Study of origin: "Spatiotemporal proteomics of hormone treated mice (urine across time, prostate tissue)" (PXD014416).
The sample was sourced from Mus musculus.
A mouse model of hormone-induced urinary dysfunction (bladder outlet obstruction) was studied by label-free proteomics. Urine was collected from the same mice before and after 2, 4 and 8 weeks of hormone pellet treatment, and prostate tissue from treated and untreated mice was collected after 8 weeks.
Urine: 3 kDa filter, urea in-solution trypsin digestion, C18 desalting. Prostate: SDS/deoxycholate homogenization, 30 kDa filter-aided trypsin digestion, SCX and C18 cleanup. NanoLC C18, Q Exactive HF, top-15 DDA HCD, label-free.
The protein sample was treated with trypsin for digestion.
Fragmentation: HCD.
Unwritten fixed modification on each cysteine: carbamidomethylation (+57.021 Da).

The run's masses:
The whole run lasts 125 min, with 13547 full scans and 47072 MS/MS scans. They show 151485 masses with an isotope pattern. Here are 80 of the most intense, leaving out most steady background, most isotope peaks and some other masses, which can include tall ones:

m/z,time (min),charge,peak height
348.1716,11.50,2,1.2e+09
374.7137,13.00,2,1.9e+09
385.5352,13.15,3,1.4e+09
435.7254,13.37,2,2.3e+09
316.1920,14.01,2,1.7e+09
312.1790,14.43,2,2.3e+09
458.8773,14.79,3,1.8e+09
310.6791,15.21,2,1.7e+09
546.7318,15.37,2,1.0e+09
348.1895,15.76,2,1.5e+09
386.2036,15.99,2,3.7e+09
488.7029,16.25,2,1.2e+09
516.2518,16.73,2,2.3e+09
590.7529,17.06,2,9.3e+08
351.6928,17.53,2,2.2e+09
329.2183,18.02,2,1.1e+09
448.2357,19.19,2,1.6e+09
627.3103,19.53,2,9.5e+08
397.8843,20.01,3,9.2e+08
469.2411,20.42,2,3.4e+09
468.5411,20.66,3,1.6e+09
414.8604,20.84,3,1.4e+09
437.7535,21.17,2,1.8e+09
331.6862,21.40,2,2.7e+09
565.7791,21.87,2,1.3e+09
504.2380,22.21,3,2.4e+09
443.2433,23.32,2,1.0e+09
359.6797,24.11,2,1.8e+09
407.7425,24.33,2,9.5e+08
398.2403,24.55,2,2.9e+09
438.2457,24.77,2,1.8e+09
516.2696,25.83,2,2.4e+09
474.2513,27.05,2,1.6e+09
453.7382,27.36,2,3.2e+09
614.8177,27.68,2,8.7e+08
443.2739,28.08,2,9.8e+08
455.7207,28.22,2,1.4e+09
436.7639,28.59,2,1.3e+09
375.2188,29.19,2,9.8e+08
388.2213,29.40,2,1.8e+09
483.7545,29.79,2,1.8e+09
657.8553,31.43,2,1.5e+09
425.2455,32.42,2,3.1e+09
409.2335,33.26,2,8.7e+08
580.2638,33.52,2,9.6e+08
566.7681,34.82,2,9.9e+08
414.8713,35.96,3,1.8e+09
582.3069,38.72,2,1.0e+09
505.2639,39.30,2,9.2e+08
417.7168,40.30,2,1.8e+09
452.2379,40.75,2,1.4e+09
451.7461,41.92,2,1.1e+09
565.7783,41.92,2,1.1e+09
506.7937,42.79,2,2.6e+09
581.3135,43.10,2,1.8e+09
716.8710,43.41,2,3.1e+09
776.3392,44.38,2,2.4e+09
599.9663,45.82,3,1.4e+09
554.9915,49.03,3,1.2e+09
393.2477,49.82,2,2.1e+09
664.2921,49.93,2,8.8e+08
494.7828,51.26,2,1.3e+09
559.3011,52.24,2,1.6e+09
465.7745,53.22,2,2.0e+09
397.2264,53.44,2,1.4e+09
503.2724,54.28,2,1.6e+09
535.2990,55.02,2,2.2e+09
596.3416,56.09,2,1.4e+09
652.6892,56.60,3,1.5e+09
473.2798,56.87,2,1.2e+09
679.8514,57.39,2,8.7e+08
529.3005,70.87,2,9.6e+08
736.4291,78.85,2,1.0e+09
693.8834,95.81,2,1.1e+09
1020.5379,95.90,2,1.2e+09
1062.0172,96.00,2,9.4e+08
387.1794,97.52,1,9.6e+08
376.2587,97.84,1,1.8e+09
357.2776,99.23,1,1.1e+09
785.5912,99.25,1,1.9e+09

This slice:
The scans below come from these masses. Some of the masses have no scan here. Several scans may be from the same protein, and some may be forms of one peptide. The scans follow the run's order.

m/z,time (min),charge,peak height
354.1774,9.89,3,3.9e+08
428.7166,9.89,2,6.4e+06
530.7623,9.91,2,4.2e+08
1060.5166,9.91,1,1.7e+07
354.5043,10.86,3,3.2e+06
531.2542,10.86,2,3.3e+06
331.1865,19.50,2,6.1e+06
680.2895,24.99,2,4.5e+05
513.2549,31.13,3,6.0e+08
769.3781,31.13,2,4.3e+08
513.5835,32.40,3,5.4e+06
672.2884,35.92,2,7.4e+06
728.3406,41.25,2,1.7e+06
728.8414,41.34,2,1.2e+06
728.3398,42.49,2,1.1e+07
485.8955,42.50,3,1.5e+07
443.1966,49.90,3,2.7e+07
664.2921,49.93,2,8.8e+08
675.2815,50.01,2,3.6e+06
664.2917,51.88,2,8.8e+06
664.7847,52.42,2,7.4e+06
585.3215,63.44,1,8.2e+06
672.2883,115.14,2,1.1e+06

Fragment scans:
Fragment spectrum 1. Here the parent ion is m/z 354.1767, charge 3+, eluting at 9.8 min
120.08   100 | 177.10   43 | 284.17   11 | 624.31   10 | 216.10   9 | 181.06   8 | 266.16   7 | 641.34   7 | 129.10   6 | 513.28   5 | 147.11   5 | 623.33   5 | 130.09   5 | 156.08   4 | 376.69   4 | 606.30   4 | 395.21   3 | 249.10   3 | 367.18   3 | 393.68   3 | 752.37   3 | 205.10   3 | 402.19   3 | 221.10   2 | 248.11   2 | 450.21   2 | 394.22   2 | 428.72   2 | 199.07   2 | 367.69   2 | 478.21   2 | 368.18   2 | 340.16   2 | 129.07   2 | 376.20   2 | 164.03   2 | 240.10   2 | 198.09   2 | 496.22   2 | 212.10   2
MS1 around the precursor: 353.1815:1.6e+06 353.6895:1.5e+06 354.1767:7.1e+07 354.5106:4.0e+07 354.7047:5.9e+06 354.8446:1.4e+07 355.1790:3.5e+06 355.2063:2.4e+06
Peptide call: GFSQQTQHK (confidence 99%)
Source protein: Semenoclotin (Q62216)
What each peak is: 147.11 is y1, 284.17 is y2, 513.28 is y4, 641.34 is y5, 428.72 is y7++, 205.10 is b2, 129.10 is y1-H2O, 130.09 is y1-NH3, 266.16 is y2-H2O, 394.22 is y3-H2O, 395.21 is y3-NH3, 623.33 is y5-H2O, 624.31 is y5-NH3, 752.37 is y6-NH3, 376.20 is y6-H2O++, 376.69 is y6-NH3++, 177.10 is a2, 198.09 is internal-SQ-H2O, 216.10 is internal-SQ, 120.08 is imm(F)

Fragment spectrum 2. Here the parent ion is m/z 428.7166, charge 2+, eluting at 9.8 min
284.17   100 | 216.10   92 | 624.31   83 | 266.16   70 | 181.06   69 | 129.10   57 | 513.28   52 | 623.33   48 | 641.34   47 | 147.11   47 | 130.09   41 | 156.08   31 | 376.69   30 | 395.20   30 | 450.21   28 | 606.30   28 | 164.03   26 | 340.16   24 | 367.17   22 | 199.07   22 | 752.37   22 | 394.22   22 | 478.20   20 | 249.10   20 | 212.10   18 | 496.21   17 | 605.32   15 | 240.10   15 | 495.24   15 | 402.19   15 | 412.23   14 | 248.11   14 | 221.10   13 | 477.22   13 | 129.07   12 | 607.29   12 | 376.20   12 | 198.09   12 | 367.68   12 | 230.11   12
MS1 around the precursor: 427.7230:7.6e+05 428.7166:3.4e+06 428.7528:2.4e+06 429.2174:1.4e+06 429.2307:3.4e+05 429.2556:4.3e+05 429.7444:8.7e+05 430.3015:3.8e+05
Against scan 1, this peptide measures about 204.09 Da lighter. The two peak together, so the shorter may have broken off the longer in the ion source. Shared peaks include that scan's y1, y2, y4 and y5.
Peptide call: SQQTQHK (confidence 99%)
Source protein: Semenoclotin (Q62216)
What each peak is: 147.11 is y1, 284.17 is y2, 412.23 is y3, 513.28 is y4, 641.34 is y5, 216.10 is b2, 129.10 is y1-H2O, 130.09 is y1-NH3, 266.16 is y2-H2O, 394.22 is y3-H2O, 395.20 is y3-NH3, 623.33 is y5-H2O, 624.31 is y5-NH3, 752.37 is y6-NH3, 376.20 is y6-H2O++, 376.69 is y6-NH3++, 198.09 is b2-H2O, 199.07 is b2-NH3, 212.10 is internal-QT-H2O, 230.11 is internal-QT, 367.17 is internal-TQH

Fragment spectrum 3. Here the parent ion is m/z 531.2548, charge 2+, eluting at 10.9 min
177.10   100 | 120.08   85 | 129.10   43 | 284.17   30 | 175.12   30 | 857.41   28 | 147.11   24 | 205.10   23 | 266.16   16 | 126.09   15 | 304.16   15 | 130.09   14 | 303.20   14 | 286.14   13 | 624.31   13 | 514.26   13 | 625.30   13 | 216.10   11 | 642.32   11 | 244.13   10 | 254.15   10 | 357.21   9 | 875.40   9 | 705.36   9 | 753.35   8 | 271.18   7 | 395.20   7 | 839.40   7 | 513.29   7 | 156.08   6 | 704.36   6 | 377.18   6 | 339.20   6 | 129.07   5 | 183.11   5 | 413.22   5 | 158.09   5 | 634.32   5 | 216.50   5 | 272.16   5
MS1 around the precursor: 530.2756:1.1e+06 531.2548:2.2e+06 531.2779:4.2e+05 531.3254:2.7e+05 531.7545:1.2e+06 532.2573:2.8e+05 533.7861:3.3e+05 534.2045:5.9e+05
Compared with scan 1, this peptide measures about 0.99 Da heavier. Shared peaks include that scan's b2, y1 and y2. Shifted by that mass: scan 1's y4 to 514.26, y5 to 642.32.
Peptide call: GFSQQTQ(+0.98)HK (confidence 99%)
Source protein: Semenoclotin (Q62216)
What each peak is: 147.11 is y1, 284.17 is y2, 413.22 is y3, 514.26 is y4, 642.32 is y5, 857.41 is y7, 205.10 is b2, 129.10 is y1-H2O, 130.09 is y1-NH3, 266.16 is y2-H2O, 395.20 is y3-H2O, 624.31 is y5-H2O, 625.30 is y5-NH3, 753.35 is y6-NH3, 377.18 is y6-NH3++, 839.40 is y7-H2O, 177.10 is a2, 216.10 is internal-SQ, 120.08 is imm(F)

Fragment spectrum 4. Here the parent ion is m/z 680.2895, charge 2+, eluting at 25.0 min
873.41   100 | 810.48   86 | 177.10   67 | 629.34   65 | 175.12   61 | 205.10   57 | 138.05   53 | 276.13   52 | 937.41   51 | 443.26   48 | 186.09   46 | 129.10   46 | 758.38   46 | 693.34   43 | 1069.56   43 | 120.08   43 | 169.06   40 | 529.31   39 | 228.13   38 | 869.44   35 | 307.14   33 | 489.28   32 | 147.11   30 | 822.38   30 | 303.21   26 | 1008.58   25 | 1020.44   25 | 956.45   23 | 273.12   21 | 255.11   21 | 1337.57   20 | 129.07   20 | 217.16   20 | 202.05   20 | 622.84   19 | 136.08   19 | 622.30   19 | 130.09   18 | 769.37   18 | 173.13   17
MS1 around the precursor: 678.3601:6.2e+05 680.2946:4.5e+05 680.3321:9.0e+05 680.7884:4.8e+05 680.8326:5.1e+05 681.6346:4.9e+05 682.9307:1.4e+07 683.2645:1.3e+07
Peptide call: GFAM(+15.99)DEGM(+15.99)SQVR (confidence 99%)
Source protein: Semenoclotin (Q62216)
What each peak is: 175.12 is y1, 489.28 is y4, 693.34 is y6, 822.38 is y7, 937.41 is y8, 205.10 is b2, 276.13 is b3, 629.34 is y6-CH4SO, 758.38 is y7-CH4SO, 873.41 is y8-CH4SO, 1020.44 is y9-CH4SO, 177.10 is a2, 120.08 is imm(F)

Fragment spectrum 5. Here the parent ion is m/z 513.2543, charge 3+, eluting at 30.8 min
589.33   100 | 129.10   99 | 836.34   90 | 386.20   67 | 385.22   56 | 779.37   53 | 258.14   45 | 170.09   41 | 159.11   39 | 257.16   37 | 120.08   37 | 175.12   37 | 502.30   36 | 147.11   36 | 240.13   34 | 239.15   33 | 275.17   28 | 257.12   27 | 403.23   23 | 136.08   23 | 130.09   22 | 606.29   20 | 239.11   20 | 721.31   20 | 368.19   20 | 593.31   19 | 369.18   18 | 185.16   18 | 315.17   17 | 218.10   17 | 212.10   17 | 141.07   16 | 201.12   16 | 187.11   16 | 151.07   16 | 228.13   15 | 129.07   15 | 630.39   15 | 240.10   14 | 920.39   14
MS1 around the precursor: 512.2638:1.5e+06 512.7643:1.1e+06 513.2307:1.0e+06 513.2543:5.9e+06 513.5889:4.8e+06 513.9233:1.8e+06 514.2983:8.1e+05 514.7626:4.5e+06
Peptide call: KQFSDDDLSVQQK (confidence 99%)
Source protein: Semenoclotin (Q62216)
What each peak is: 147.11 is y1, 275.17 is y2, 403.23 is y3, 502.30 is y4, 589.33 is y5, 257.16 is b2, 606.29 is b5, 721.31 is b6, 836.34 is b7, 129.10 is y1-H2O, 130.09 is y1-NH3, 258.14 is y2-NH3, 385.22 is y3-H2O, 386.20 is y3-NH3, 239.15 is b2-H2O, 240.13 is b2-NH3, 120.08 is b2-H2O++, 159.11 is internal-SV-CO, 187.11 is internal-SV, 201.12 is internal-LS, 228.13 is internal-VQ, 257.12 is internal-QQ, 315.17 is internal-SVQ

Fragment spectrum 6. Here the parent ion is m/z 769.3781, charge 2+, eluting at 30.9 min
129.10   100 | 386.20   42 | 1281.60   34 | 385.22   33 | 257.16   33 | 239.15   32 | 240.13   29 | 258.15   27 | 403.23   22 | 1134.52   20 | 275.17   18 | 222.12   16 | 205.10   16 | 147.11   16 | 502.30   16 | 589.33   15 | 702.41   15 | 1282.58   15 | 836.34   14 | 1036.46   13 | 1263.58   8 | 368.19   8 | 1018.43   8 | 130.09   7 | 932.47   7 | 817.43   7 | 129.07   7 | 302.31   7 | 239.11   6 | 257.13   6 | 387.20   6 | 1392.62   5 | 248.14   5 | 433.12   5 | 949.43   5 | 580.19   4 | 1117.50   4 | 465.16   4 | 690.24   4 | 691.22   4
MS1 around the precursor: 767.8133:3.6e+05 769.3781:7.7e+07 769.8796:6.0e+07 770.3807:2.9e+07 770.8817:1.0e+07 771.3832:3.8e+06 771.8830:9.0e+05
The same neutral mass as scan 5, at another charge and at about the same time. The peaks in common include that scan's b2, b7, y1, y2, y3, y4 and y5.
Peptide call: KQFSDDDLSVQQK (confidence 99%)
Source protein: Semenoclotin (Q62216)
What each peak is: 147.11 is y1, 275.17 is y2, 403.23 is y3, 502.30 is y4, 589.33 is y5, 702.41 is y6, 817.43 is y7, 932.47 is y8, 1134.52 is y10, 1281.60 is y11, 257.16 is b2, 836.34 is b7, 949.43 is b8, 1036.46 is b9, 1263.58 is b11, 129.10 is y1-H2O, 130.09 is y1-NH3, 258.15 is y2-NH3, 385.22 is y3-H2O, 386.20 is y3-NH3, 1392.62 is y12-NH3, 239.15 is b2-H2O, 240.13 is b2-NH3, 387.20 is b3-NH3, 1018.43 is b9-H2O, 1117.50 is b10-H2O, 433.12 is internal-SDDD, 465.16 is internal-FSDD

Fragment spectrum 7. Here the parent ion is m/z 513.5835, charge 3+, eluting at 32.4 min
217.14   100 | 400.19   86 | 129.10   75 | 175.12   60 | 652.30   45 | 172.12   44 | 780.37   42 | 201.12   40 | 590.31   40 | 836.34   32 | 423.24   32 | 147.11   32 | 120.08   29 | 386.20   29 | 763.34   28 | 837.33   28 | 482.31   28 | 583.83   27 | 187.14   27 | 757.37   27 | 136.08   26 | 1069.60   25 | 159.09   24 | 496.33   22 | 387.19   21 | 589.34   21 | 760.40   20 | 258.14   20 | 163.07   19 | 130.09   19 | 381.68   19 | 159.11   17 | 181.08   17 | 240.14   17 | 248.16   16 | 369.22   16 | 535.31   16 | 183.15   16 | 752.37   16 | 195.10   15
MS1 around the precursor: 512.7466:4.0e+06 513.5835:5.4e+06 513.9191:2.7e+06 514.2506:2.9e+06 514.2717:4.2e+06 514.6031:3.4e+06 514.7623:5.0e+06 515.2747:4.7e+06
Against scan 6, the neutral mass is about 0.99 Da heavier. Shared peaks include that scan's b7 and y1. Shifted by that mass: scan 6's y5 to 590.31.
Peptide call: KQFSDDDLSVQQ(+0.98)K (confidence 70%) or KQFSDDDLSVQ(+0.98)QK (confidence 20%)
Source protein: Semenoclotin (Q62216)
What each peak is for the first candidate: 147.11 is y1, 590.31 is y5, 836.34 is b7, 129.10 is y1-H2O, 130.09 is y1-NH3, 258.14 is y2-H2O, 386.20 is y3-H2O, 387.19 is y3-NH3, 240.14 is b2-NH3, 120.08 is b2-H2O++

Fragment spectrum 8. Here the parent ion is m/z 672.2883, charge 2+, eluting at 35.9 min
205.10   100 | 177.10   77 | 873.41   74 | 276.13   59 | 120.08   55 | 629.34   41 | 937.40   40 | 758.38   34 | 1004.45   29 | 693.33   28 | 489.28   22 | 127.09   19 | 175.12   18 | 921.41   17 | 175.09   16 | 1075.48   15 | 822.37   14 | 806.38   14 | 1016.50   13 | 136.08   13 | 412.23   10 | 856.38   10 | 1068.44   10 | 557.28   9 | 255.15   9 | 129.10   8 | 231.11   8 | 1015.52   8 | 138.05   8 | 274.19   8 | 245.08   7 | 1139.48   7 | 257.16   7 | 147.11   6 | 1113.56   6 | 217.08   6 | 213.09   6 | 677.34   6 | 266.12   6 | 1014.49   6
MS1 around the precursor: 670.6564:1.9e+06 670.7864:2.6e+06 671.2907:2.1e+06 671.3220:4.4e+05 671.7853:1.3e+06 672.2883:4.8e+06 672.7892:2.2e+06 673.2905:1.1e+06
Compared with scan 4, this peptide measures about 16.00 Da lighter. Shared peaks include that scan's b2, b3, y1, y4, y6, y7 and y8.
Peptide call: GFAMDEGM(+15.99)SQVR (confidence 95%)
Source protein: Semenoclotin (Q62216)
What each peak is: 175.12 is y1, 274.19 is y2, 489.28 is y4, 693.33 is y6, 822.37 is y7, 937.40 is y8, 1068.44 is y9, 1139.48 is y10, 205.10 is b2, 276.13 is b3, 257.16 is y2-NH3, 629.34 is y6-CH4SO, 758.38 is y7-CH4SO, 873.41 is y8-CH4SO, 1004.45 is y9-CH4SO, 1075.48 is y10-CH4SO, 177.10 is a2, 217.08 is internal-DE-CO, 245.08 is internal-DE, 120.08 is imm(F)

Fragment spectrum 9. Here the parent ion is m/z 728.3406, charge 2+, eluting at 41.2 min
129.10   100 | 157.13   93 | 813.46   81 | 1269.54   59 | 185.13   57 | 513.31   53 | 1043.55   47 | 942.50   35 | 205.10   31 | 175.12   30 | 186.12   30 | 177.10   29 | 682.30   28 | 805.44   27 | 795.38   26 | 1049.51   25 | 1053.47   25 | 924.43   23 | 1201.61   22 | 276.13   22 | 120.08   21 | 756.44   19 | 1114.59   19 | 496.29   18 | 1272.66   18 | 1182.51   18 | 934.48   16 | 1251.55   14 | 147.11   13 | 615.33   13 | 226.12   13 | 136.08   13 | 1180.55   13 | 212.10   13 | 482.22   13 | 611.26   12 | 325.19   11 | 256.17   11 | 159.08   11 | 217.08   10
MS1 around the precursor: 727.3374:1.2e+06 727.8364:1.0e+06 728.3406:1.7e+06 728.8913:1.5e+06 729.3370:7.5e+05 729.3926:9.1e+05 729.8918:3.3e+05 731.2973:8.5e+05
Against scan 8, this peptide measures about 112.10 Da heavier. The peaks in common include that scan's b2 and b3. Shifted by that mass: scan 8's y6 to 805.44 (y7 here), y7 to 934.48 (y8 here), y8 to 1049.51 (y9 here), y9 to 1180.55 (y10 here).
Peptide call: GFAMDEGMSQVRK (confidence 98%)
Source protein: Semenoclotin (Q62216)
What each peak is: 147.11 is y1, 805.44 is y7, 934.48 is y8, 1049.51 is y9, 1180.55 is y10, 205.10 is b2, 276.13 is b3, 129.10 is y1-H2O, 513.31 is y4-NH3, 177.10 is a2, 120.08 is imm(F)
Looks chimeric with: GKSEEELAECFR (2+), giving 175.12 is y1, 186.12 is b2, 482.22 is y3, 611.26 is y4, 682.30 is y5, 795.38 is y6, 924.43 is y7, 1053.47 is y8, 1182.51 is y9, 1269.54 is y10

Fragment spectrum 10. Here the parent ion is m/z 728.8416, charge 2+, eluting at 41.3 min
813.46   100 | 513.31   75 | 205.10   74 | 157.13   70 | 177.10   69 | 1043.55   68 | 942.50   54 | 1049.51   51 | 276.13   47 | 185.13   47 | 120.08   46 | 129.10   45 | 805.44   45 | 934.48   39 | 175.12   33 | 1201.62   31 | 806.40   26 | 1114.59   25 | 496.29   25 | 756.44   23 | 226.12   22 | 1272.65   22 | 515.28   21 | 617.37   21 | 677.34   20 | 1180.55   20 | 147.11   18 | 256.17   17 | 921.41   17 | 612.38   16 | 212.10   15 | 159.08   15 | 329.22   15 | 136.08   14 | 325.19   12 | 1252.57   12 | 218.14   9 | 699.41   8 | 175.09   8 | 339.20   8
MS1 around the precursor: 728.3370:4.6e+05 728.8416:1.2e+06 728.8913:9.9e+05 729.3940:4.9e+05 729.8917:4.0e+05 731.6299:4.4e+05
Peptide call: GFAMDEGMSQVRK via the M+1 peak (confidence 99%)
Source protein: Semenoclotin (Q62216)
What each peak is: 147.11 is y1, 617.37 is y5, 805.44 is y7, 934.48 is y8, 1049.51 is y9, 1180.55 is y10, 205.10 is b2, 276.13 is b3, 129.10 is y1-H2O, 513.31 is y4-NH3, 177.10 is a2, 120.08 is imm(F)

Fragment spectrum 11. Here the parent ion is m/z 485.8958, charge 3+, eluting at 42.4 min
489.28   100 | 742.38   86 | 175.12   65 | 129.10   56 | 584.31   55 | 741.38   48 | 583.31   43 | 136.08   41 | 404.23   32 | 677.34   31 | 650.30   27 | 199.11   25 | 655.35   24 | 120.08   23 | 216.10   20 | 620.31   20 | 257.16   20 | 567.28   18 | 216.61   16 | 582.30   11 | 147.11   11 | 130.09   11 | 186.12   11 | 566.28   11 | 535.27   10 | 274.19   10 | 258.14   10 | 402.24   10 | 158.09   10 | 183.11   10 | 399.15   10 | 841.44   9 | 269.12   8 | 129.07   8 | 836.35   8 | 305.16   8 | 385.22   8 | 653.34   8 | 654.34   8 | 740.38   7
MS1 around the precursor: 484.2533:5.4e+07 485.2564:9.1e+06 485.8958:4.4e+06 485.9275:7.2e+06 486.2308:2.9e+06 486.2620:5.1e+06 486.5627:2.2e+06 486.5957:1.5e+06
Compared with scan 8, this peptide measures about 112.10 Da heavier. The peaks in common include scan 8's y1, y2 and y4.
Peptide call: KGFAMDEGMSQVR (confidence 99%)
Source protein: Semenoclotin (Q62216)
What each peak is: 175.12 is y1, 274.19 is y2, 402.24 is y3, 489.28 is y4, 620.31 is y5, 677.34 is y6, 186.12 is b2, 404.23 is b4, 535.27 is b5, 650.30 is b6, 836.35 is b8, 158.09 is y1-NH3, 257.16 is y2-NH3, 385.22 is y3-NH3, 216.10 is internal-SQ, 120.08 is imm(F)

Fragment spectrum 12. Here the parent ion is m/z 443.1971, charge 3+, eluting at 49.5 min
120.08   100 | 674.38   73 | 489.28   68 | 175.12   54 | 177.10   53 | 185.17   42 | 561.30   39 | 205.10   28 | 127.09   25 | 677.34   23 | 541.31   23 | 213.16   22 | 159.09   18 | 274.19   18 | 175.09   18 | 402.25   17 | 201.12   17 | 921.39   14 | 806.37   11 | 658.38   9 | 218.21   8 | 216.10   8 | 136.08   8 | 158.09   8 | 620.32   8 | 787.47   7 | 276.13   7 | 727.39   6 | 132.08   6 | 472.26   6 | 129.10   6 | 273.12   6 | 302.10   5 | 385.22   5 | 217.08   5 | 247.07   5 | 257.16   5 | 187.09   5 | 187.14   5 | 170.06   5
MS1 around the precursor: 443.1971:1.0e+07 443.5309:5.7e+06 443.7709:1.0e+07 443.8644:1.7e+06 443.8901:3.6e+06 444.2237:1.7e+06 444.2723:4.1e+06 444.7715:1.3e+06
Relative to scan 8, this peptide measures about 15.99 Da lighter. The peaks in common include scan 8's b2, b3, y1, y2 and y4. Shifted by that mass: that scan's y6 to 677.34.
Peptide call: GFAMDEGMSQVR (confidence 99%)
Source protein: Semenoclotin (Q62216)
What each peak is: 175.12 is y1, 274.19 is y2, 402.25 is y3, 489.28 is y4, 620.32 is y5, 677.34 is y6, 205.10 is b2, 276.13 is b3, 158.09 is y1-NH3, 257.16 is y2-NH3, 385.22 is y3-NH3, 472.26 is y4-NH3, 187.09 is b2-H2O, 177.10 is a2, 216.10 is internal-SQ, 247.07 is internal-MD, 302.10 is internal-DEG, 120.08 is imm(F)

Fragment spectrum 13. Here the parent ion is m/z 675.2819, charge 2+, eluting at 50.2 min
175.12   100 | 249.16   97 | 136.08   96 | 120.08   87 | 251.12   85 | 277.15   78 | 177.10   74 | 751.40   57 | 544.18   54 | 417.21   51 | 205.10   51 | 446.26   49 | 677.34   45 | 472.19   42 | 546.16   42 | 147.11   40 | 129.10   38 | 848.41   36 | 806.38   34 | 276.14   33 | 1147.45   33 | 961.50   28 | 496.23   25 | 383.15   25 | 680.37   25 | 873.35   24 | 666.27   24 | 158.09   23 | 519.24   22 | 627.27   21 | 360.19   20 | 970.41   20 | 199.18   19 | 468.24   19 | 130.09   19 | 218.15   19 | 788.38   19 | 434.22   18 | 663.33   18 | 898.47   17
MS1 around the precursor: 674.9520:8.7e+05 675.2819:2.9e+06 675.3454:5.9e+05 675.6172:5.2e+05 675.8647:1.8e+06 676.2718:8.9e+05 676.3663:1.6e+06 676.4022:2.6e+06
Peptide call: GFAMDEGMSQVR and a sodium ion in place of a proton (+21.982 Da), position not fixed by the fragments (confidence 40%) or something else (confidence 60%)
Source protein: Semenoclotin (Q62216), if the peptide is right
What each peak is: 175.12 is y1, 677.34 is y6, 806.38 is y7, 205.10 is b2, 276.14 is b3, 544.18 is b5, 158.09 is y1-NH3, 788.38 is y7-H2O, 177.10 is a2, 666.27 is p-H2O++, 120.08 is imm(F)

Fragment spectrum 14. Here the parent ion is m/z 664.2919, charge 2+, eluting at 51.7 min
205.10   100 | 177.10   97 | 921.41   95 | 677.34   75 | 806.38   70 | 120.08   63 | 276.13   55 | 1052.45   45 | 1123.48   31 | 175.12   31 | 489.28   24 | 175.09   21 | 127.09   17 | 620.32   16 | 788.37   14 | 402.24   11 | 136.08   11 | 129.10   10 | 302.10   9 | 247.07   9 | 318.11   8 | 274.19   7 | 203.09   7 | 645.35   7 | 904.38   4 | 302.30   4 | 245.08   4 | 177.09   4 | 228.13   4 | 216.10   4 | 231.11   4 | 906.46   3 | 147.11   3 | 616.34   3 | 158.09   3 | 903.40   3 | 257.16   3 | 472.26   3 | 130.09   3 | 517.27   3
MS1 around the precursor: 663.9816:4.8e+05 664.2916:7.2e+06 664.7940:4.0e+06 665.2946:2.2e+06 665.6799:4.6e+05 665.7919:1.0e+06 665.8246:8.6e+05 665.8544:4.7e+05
The same neutral mass as scan 12, in a different charge state, but 2 min later. The peaks in common include scan 12's b2, b3, y1, y2, y3, y4, y5 and y6.
Peptide call: GFAMDEGMSQVR (confidence 99%)
Source protein: Semenoclotin (Q62216)
What each peak is: 175.12 is y1, 274.19 is y2, 402.24 is y3, 489.28 is y4, 620.32 is y5, 677.34 is y6, 806.38 is y7, 921.41 is y8, 1052.45 is y9, 1123.48 is y10, 205.10 is b2, 276.13 is b3, 158.09 is y1-NH3, 257.16 is y2-NH3, 472.26 is y4-NH3, 788.37 is y7-H2O, 903.40 is y8-H2O, 904.38 is y8-NH3, 177.10 is a2, 175.09 is internal-AM-CO, 203.09 is internal-AM, 216.10 is internal-SQ, 228.13 is internal-QV, 245.08 is internal-DE, 247.07 is internal-MD, 302.10 is internal-DEG, 318.11 is internal-AMD, 120.08 is imm(F)

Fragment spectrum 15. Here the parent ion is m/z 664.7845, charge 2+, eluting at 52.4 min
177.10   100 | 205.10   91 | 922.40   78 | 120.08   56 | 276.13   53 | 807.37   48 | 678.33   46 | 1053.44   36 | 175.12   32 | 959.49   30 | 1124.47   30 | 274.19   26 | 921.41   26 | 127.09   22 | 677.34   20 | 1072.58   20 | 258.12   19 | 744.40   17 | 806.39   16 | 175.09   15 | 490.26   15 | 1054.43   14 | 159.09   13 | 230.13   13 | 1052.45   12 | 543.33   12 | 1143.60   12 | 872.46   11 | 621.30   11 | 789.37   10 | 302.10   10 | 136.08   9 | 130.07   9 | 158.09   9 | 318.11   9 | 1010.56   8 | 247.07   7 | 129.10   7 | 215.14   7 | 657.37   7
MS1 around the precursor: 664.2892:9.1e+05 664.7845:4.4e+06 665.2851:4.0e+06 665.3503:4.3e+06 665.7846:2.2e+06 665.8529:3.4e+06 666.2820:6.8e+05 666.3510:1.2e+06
Compared with scan 12, this peptide measures about 0.98 Da heavier. The peaks in common include that scan's b2, b3, y1 and y2. Moved by the same mass: scan 12's y4 to 490.26, y5 to 621.30, y6 to 678.33.
Peptide call: GFAMDEGMSQ(+0.98)VR (confidence 98%)
Source protein: Semenoclotin (Q62216)
What each peak is: 175.12 is y1, 274.19 is y2, 490.26 is y4, 621.30 is y5, 678.33 is y6, 807.37 is y7, 922.40 is y8, 1053.44 is y9, 1124.47 is y10, 205.10 is b2, 276.13 is b3, 158.09 is y1-NH3, 789.37 is y7-H2O, 258.12 is b3-H2O, 177.10 is a2, 247.07 is internal-MD, 302.10 is internal-DEG, 318.11 is internal-AMD, 120.08 is imm(F)

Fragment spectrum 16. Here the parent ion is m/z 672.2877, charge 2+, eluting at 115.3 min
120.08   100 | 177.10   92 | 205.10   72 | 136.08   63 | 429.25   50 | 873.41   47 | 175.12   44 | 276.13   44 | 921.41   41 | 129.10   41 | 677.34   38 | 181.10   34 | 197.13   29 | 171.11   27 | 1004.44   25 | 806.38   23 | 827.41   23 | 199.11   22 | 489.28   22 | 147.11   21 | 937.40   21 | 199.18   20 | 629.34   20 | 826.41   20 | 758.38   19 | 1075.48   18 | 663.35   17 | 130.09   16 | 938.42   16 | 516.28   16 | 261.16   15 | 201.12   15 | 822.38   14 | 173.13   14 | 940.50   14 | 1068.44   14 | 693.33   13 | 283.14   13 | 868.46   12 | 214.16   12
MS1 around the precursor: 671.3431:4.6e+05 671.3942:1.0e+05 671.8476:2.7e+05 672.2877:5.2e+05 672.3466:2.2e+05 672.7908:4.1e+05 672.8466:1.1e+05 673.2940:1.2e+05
The same precursor as scan 8, but 79 min later. A modification may sit on another residue here, which would move the fragments between the two sites. Recurring here: that scan's b2, b3, y1, y4 and y9.
Peptide call: GFAM(+15.99)DEGMSQVR (confidence 90%) or GFAMDEGM(+15.99)SQVR (confidence 10%)
Source protein: Semenoclotin (Q62216)
What each peak is for the first candidate: 175.12 is y1, 489.28 is y4, 677.34 is y6, 806.38 is y7, 921.41 is y8, 1068.44 is y9, 205.10 is b2, 276.13 is b3, 1004.44 is y9-CH4SO, 1075.48 is y10-CH4SO, 177.10 is a2, 120.08 is imm(F)

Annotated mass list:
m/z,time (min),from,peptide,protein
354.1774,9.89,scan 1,GFSQQTQHK,Semenoclotin (Q62216)
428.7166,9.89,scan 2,SQQTQHK,Semenoclotin (Q62216)
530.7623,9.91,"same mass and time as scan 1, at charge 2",GFSQQTQHK,Semenoclotin (Q62216)
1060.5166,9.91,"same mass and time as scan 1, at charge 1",GFSQQTQHK,Semenoclotin (Q62216)
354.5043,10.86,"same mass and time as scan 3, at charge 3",GFSQQTQ(+0.98)HK,Semenoclotin (Q62216)
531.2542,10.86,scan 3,GFSQQTQ(+0.98)HK,Semenoclotin (Q62216)
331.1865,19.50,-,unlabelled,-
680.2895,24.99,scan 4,GFAM(+15.99)DEGM(+15.99)SQVR,Semenoclotin (Q62216)
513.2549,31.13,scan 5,KQFSDDDLSVQQK,Semenoclotin (Q62216)
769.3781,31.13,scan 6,KQFSDDDLSVQQK,Semenoclotin (Q62216)
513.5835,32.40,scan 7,KQFSDDDLSVQQ(+0.98)K (site uncertain),Semenoclotin (Q62216)
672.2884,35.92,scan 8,GFAMDEGM(+15.99)SQVR,Semenoclotin (Q62216)
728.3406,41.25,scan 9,GFAMDEGMSQVRK,Semenoclotin (Q62216)
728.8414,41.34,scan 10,GFAMDEGMSQVRK via the M+1 peak,Semenoclotin (Q62216)
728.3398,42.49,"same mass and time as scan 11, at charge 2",KGFAMDEGMSQVR,Semenoclotin (Q62216)
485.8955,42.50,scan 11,KGFAMDEGMSQVR,Semenoclotin (Q62216)
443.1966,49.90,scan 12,GFAMDEGMSQVR,Semenoclotin (Q62216)
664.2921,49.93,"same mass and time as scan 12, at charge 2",GFAMDEGMSQVR,Semenoclotin (Q62216)
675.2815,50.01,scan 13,GFAMDEGMSQVR with a sodium ion in place of a proton (+21.982 Da); the site is not settled (only a guess),"Semenoclotin (Q62216), if the peptide is right"
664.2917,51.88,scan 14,GFAMDEGMSQVR,Semenoclotin (Q62216)
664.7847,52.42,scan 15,GFAMDEGMSQ(+0.98)VR,Semenoclotin (Q62216)
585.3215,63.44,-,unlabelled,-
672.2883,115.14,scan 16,GFAM(+15.99)DEGMSQVR (site uncertain),Semenoclotin (Q62216)

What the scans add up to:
- Scans 1, 2, 3, 4, 5, 6, 7, 8, 9, 10, 11, 12, 14, 15 and 16: 6 peptides of Semenoclotin (Q62216). These scans cover residues 275-308 of its 375 residues. Scan 13 may belong here too.